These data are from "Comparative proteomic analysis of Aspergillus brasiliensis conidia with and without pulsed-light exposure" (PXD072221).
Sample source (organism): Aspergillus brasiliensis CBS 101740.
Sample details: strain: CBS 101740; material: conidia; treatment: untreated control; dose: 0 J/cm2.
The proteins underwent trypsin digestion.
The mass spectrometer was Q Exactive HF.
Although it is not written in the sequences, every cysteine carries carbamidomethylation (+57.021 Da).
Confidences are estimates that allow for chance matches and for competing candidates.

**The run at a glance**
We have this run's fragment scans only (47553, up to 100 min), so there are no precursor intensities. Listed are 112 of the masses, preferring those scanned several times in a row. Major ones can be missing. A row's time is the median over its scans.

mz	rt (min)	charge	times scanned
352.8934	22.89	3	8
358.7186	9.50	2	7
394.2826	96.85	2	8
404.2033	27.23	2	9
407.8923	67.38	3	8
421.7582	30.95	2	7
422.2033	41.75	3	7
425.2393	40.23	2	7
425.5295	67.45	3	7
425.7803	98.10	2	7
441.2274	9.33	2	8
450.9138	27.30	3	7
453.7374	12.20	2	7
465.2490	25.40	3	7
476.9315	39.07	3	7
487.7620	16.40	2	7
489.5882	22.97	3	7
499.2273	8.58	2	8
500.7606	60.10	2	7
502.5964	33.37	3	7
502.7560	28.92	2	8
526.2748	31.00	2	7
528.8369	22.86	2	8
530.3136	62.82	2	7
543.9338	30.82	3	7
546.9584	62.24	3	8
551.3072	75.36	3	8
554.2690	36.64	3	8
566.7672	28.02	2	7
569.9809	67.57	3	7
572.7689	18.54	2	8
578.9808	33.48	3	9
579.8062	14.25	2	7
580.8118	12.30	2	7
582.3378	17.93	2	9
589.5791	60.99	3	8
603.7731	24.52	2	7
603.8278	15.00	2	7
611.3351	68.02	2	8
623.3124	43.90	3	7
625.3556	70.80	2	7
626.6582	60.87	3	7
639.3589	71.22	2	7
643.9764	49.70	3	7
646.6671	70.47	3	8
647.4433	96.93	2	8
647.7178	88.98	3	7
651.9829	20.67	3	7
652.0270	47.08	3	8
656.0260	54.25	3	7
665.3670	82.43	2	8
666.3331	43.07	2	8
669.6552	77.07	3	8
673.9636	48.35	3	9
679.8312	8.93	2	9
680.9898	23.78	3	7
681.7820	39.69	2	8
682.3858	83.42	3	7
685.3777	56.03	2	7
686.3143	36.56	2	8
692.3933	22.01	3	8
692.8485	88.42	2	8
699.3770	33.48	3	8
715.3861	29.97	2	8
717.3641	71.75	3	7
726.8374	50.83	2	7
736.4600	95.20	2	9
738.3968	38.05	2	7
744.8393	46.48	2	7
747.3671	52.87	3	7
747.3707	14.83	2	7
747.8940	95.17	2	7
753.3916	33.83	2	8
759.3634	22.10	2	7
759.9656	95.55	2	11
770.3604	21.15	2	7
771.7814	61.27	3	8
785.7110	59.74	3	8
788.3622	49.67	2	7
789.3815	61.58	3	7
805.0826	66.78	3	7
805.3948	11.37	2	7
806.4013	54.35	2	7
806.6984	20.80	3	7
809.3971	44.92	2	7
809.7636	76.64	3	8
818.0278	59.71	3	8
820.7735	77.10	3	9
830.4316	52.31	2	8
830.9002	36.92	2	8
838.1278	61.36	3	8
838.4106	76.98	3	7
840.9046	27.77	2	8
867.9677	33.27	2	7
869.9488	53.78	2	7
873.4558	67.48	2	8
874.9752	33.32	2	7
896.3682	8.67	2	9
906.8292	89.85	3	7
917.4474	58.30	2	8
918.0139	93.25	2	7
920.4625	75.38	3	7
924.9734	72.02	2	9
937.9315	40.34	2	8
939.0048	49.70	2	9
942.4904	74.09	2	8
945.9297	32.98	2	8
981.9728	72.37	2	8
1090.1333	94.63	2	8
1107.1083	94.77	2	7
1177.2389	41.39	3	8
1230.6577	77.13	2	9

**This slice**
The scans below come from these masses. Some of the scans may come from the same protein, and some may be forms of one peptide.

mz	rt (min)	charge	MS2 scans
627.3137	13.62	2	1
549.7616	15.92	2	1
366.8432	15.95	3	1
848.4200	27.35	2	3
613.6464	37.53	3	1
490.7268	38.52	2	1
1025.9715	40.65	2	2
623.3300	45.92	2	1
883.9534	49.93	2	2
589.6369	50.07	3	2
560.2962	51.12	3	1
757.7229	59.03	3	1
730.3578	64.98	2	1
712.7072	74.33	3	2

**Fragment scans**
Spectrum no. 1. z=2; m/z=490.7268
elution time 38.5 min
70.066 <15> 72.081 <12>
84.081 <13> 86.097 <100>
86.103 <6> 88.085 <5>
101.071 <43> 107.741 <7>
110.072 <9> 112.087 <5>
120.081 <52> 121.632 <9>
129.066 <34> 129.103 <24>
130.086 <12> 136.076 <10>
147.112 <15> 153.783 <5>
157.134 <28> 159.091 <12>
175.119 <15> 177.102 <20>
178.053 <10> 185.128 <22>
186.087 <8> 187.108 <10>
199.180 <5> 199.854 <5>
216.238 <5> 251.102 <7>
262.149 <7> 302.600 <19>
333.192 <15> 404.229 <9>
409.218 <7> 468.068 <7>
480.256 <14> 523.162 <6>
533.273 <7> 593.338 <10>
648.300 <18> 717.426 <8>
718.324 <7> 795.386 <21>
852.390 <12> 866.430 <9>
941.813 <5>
Peak annotations: {"y1 +K": 147.11, "y2 +W": 333.19, "y3 +A": 404.23, "y4 +E": 533.27, "y5 +D": 648.30, "y7 +GF": 852.39, "b2 +GA": 129.07, "b3 +G": 186.09, "y1-H2O": 129.10, "y1-NH3": 130.09, "a2": 101.07, "Imm-K-NH3": 84.08, "Imm-F": 120.08, "Imm-W": 159.09}
Peptide candidates:
#1 GAGFDEAWK (prob. 99%)
Protein: HypA-like protein (ASPBRDRAFT_45694, A0A1L9UCH5)

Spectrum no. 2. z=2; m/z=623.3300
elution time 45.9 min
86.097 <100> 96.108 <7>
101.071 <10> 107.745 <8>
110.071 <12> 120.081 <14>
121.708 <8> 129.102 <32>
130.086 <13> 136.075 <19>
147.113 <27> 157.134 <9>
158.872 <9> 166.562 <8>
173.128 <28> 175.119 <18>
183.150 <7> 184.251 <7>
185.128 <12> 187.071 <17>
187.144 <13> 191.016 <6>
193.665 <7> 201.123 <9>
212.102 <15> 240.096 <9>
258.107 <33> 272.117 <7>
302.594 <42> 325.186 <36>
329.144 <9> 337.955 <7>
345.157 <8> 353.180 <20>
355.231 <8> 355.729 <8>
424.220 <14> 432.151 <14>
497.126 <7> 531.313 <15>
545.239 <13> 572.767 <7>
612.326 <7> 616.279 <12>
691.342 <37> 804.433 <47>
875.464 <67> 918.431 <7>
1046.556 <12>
Peak annotations: {"y1 +K": 147.11, "y5": 531.31, "y6 +C": 691.34, "y7 +L": 804.43, "y8 +A": 875.46, "b2 +EG": 187.07, "b3 +A": 258.11, "y1-H2O": 129.10, "y1-NH3": 130.09, "b3-H2O": 240.10, "b4-H2O": 353.18, "b5-H2O": 424.22, "int. AI-CO": 157.13, "int. AI": 185.13, "int. ALC": 345.16, "int. CAEA": 432.15, "Imm-L/I": 86.10}
Peptide candidates:
#1 EGAIALCAEAIK (prob. 99%)
Protein: proteasome endopeptidase complex (ASPBRDRAFT_191115, A0A1L9V1S1)

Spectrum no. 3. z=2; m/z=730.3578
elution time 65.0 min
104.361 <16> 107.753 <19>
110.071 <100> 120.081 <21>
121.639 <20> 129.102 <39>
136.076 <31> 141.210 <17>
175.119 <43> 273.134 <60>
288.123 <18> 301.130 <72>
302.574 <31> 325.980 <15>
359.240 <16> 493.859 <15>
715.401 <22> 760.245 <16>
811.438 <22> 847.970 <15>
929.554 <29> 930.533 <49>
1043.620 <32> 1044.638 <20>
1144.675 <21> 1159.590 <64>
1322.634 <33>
Peak annotations: {"y1 +R": 175.12, "y6": 811.44, "y9 +SNF": 1159.59, "y10 +Y": 1322.63, "b2 +HY": 301.13, "a2": 273.13, "Imm-H": 110.07, "Imm-F": 120.08, "Imm-Y": 136.08}
Peptide candidates:
#1 HYSNFLTFFQR (prob. 90%)
Protein: HypA-like protein (ASPBRDRAFT_45694, A0A1L9UCH5)

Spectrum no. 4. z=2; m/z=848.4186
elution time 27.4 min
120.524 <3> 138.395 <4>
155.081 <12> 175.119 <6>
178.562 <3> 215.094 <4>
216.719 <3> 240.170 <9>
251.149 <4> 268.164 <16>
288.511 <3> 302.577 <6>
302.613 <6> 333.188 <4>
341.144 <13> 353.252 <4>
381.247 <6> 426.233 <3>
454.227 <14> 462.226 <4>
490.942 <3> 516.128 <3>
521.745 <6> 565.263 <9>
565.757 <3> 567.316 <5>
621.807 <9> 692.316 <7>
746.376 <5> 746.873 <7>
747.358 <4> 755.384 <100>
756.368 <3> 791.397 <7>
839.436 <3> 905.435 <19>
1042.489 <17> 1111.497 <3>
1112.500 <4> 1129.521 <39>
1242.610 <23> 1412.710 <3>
Peak annotations: no assignments
Peptide candidates: no peptide assigned

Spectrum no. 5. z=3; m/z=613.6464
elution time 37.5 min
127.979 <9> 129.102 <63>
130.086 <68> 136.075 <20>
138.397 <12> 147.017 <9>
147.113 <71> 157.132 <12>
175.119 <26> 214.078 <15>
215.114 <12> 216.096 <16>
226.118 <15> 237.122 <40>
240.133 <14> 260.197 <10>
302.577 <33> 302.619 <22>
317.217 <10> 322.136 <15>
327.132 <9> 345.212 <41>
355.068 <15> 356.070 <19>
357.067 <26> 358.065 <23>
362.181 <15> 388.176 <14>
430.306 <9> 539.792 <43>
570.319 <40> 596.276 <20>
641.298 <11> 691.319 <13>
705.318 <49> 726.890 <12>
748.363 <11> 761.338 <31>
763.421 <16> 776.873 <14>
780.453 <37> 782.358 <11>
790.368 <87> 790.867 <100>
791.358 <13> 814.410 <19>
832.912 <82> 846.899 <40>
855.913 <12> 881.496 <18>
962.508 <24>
Peak annotations: {"y1 +K": 147.11, "y2 +L": 260.20, "y3 +G": 317.22, "y4 +L": 430.31, "y9++": 539.79, "b3 +ACR": 388.18, "b6 +PFE": 761.34, "b11++": 705.32, "b13++ +LG": 790.37, "b14++ +L": 846.90, "y1-H2O": 129.10, "y1-NH3": 130.09, "Imm-Y": 136.08, "b13++ isotope": 790.87}
Peptide candidates:
#1 ACRPFEYRAEELGLK (prob. 90%)
Protein: HypA-like protein (ASPBRDRAFT_45694, A0A1L9UCH5)

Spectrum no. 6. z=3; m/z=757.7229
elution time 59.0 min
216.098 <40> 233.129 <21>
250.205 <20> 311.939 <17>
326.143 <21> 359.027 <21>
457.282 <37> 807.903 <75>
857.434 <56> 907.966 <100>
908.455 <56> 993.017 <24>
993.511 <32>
Peak annotations: {"y8++": 457.28, "y15++": 807.90, "y16++ +V": 857.43, "y17++ +T": 907.97, "y19++ +GL": 993.02, "b3 +TGG": 216.10, "b5-H2O": 326.14, "y19++ isotope": 993.51}
Peptide candidates:
#1 TGGAGLTVGGLEDDDGLLTTRPR (prob. 90%)
Protein: Leo1-like protein (ASPBRDRAFT_175100, A0A1L9UQV9)

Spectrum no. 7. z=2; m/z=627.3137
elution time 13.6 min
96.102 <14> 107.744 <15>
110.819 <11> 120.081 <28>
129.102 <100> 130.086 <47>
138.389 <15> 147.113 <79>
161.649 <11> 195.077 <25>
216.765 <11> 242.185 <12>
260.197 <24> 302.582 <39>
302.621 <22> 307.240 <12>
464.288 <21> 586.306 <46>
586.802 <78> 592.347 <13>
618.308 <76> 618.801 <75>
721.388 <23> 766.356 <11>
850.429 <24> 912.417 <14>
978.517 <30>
Peak annotations: {"y1 +K": 147.11, "y2 +L": 260.20, "y4 +GF": 464.29, "y5 +Q": 592.35, "y6 +E": 721.39, "y7 +E": 850.43, "y8 +K": 978.52, "y1-H2O": 129.10, "y1-NH3": 130.09, "y2-H2O": 242.19, "p-H2O++": 618.31, "p-NH3++": 618.80, "Imm-F": 120.08}
Peptide candidates:
#1 QM[+15.9949]KEEQGFLK (prob. 99%)
Protein: HypA-like protein (ASPBRDRAFT_45694, A0A1L9UCH5)

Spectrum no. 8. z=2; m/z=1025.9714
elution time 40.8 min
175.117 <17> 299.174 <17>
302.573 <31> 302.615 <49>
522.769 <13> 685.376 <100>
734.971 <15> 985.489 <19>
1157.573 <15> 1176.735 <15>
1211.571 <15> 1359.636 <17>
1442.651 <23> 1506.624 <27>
Peak annotations: {"y1 +R": 175.12, "y5": 685.38, "y8 +GQD": 985.49, "y10 +TA": 1157.57, "y12 +DS": 1359.64, "b3 +IAN": 299.17}
Peptide candidates:
#1 IANM[+15.9949]VM[+15.9949]DSTAGQDPQWVR (prob. 90%)
Protein: HypA-like protein (ASPBRDRAFT_45694, A0A1L9UCH5)

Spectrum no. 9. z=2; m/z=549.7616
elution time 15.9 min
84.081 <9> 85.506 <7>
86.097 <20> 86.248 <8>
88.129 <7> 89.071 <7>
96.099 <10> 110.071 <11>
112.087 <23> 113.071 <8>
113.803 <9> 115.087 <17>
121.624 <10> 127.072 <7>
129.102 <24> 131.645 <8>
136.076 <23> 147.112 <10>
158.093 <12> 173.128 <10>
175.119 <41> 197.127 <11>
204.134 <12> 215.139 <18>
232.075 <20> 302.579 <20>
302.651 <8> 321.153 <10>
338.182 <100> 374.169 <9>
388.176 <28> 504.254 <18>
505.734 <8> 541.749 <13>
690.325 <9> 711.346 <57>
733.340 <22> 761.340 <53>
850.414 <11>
Peak annotations: {"y1 +R": 175.12, "y2 +Y": 338.18, "y5 +PFE": 711.35, "b2 +AC": 232.08, "b3 +R": 388.18, "b6 +PFE": 761.34, "y1-NH3": 158.09, "y2-NH3": 321.15, "y6-NH3": 850.41, "y7-NH3++": 505.73, "a6": 733.34, "int. PFE": 374.17, "Imm-R-NH3": 112.09, "Imm-Y": 136.08}
Peptide candidates:
#1 ACRPFEYR (prob. 95%)
Protein: HypA-like protein (ASPBRDRAFT_45694, A0A1L9UCH5)

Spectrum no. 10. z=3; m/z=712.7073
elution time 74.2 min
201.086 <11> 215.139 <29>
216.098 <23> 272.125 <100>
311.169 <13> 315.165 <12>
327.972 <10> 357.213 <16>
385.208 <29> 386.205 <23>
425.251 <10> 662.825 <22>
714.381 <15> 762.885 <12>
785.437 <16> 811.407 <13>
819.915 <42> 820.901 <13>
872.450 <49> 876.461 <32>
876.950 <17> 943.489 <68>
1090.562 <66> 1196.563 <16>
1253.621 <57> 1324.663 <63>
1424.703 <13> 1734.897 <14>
Peak annotations: {"y6": 714.38, "y7 +A": 785.44, "y8 +S": 872.45, "y9 +A": 943.49, "y10 +F": 1090.56, "y11 +Y": 1253.62, "y12 +A": 1324.66, "y12++": 662.83, "y14++ +TV": 762.89, "y15++ +N": 819.92, "y16++ +I": 876.46, "b3 +AAE": 272.13, "b4 +I": 385.21, "y15-NH3++": 811.41, "y16-NH3": 1734.90, "a4": 357.21, "int. AE": 201.09, "int. NT": 216.10, "int. NTV": 315.17, "int. NTVA": 386.21}
Peptide candidates:
#1 AAEIINTVAYFASAAQRPDK (prob. 99%)
Protein: HypA-like protein (ASPBRDRAFT_45694, A0A1L9UCH5)

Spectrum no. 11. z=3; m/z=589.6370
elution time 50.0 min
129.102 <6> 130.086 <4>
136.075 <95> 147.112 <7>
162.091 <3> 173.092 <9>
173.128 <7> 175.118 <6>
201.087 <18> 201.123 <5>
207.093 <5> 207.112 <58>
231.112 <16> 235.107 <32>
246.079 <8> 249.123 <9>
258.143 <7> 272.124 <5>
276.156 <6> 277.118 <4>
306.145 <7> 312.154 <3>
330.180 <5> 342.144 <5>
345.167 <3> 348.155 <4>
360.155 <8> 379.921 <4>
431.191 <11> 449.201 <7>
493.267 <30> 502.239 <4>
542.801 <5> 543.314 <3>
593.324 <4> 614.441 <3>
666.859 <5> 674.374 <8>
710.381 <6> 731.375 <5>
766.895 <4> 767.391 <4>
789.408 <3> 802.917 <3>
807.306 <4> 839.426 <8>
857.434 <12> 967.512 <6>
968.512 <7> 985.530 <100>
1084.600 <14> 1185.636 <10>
Peak annotations: {"y1 +K": 147.11, "y2 +E": 276.16, "y5 +RIE": 674.37, "y6 +D": 789.41, "y8 +PV": 985.53, "y8++": 493.27, "y9 +V": 1084.60, "y9++": 542.80, "y10 +T": 1185.64, "y10++": 593.32, "y11++ +F": 666.86, "y12++ +E": 731.38, "y13++ +A": 766.90, "b2 +YA": 235.11, "b3 +A": 306.15, "y1-H2O": 129.10, "y1-NH3": 130.09, "y2-H2O": 258.14, "y8-H2O": 967.51, "y8-NH3": 968.51, "a2": 207.11, "int. AE-CO": 173.09, "int. TV-CO": 173.13, "int. AE": 201.09, "int. TV": 201.12, "int. FT-H2O": 231.11, "int. FT": 249.12, "int. AAE": 272.12, "int. EF": 277.12, "int. PVD": 312.15, "int. AEF": 348.16, "int. AEFT": 449.20, "int. PVDRIE": 710.38, "Imm-Y": 136.08, "y13++ isotope": 767.39}
Peptide candidates:
#1 YAAEFTVPVDRIEEK (prob. 99%)
Protein: HypA-like protein (ASPBRDRAFT_45694, A0A1L9UCH5)

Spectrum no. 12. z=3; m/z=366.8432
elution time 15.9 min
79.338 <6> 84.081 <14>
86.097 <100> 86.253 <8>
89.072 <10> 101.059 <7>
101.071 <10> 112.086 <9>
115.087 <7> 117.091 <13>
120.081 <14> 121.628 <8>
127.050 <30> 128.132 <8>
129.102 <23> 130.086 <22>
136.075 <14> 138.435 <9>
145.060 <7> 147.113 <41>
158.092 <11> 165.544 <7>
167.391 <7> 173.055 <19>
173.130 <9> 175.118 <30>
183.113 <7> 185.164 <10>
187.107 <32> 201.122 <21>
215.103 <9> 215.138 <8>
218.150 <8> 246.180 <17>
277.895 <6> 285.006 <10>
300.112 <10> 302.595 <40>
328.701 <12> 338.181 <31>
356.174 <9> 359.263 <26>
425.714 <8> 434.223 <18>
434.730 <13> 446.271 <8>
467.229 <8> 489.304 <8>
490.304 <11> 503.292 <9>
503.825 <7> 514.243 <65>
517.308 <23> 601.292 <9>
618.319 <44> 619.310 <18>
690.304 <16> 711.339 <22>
The same neutral mass as scan 9, in a different charge state and at about the same time. The peaks in common include that scan's y1, y2 and y5.
Peak annotations: {"y1 +R": 175.12, "y2 +Y": 338.18, "y3 +E": 467.23, "y5 +PF": 711.34, "y5++": 356.17, "y6++ +R": 434.22, "y7++ +C": 514.24, "y1-NH3": 158.09, "y6-NH3++": 425.71, "Imm-R-NH3": 112.09, "Imm-F": 120.08, "Imm-Y": 136.08}
Peptide candidates:
#1 ACRPFEYR (prob. 99%)
Protein: HypA-like protein (ASPBRDRAFT_45694, A0A1L9UCH5)

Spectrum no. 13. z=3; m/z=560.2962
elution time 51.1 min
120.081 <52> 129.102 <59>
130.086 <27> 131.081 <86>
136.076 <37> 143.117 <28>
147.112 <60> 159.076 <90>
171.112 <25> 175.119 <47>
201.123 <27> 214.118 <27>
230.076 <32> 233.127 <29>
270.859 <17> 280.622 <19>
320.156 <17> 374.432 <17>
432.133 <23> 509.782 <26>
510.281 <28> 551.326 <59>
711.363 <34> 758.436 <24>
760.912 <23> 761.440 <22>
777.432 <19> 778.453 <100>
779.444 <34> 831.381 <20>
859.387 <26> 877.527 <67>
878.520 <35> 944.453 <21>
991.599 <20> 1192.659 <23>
Peak annotations: {"y1 +R": 175.12, "y4 +TFK": 551.33, "y6 +NL": 778.45, "y7 +V": 877.53, "y10 +DSL": 1192.66, "y12++ +ND": 711.36, "y13++ +V": 760.91, "b2 +SA": 159.08, "y6-NH3": 761.44, "a2": 131.08, "int. AV-CO": 143.12, "int. AV": 171.11, "int. SL": 201.12, "int. VN": 214.12, "int. ND": 230.08, "int. NDDS": 432.13, "Imm-F": 120.08}
Peptide candidates:
#1 SAVNDDSLVNLTFKR (prob. 99%)
Protein: Ceramide-binding protein SVF1 (ASPBRDRAFT_56258, A0A1L9UFS8)

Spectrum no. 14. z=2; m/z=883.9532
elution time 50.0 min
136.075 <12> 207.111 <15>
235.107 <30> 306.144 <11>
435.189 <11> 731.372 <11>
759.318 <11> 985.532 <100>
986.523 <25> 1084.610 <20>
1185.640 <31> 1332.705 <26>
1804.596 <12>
The same neutral mass as scan 11, in a different charge state and at about the same time. Recurring here: scan 11's b2, b3, y8, y9, y10 and y12++.
Peak annotations: {"y8": 985.53, "y9 +V": 1084.61, "y10 +T": 1185.64, "y11 +F": 1332.71, "y12++ +E": 731.37, "b2 +YA": 235.11, "b3 +A": 306.14, "b4 +E": 435.19, "a2": 207.11, "Imm-Y": 136.08}
Peptide candidates:
#1 YAAEFTVPVDRIEEK (prob. 90%)
Protein: HypA-like protein (ASPBRDRAFT_45694, A0A1L9UCH5)

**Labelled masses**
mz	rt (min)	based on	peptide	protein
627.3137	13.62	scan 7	QM[+15.9949]KEEQGFLK	HypA-like protein (A0A1L9UCH5)
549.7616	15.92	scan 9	ACRPFEYR	HypA-like protein (A0A1L9UCH5)
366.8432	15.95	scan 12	ACRPFEYR	HypA-like protein (A0A1L9UCH5)
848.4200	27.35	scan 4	unassigned	-
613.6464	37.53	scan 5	ACRPFEYRAEELGLK	HypA-like protein (A0A1L9UCH5)
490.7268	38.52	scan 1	GAGFDEAWK	HypA-like protein (A0A1L9UCH5)
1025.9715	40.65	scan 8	IANM[+15.9949]VM[+15.9949]DSTAGQDPQWVR	HypA-like protein (A0A1L9UCH5)
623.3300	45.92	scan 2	EGAIALCAEAIK	proteasome endopeptidase complex (A0A1L9V1S1)
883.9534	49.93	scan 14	YAAEFTVPVDRIEEK	HypA-like protein (A0A1L9UCH5)
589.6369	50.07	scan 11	YAAEFTVPVDRIEEK	HypA-like protein (A0A1L9UCH5)
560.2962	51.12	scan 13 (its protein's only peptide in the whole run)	SAVNDDSLVNLTFKR	Ceramide-binding protein SVF1 (A0A1L9UFS8) (rests on one peptide)
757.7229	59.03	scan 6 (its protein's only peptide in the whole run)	TGGAGLTVGGLEDDDGLLTTRPR	Leo1-like protein (A0A1L9UQV9) (rests on one peptide)
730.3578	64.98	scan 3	HYSNFLTFFQR	HypA-like protein (A0A1L9UCH5)
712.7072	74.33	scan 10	AAEIINTVAYFASAAQRPDK	HypA-like protein (A0A1L9UCH5)

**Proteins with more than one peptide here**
- Scans 1, 3, 5, 7, 8, 9, 10, 11, 12 and 14: 8 peptides of HypA-like protein (ASPBRDRAFT_45694, A0A1L9UCH5). These scans cover residues 150-159, 166-176, 307-341, 440-454 and 463-489 of its 498 residues.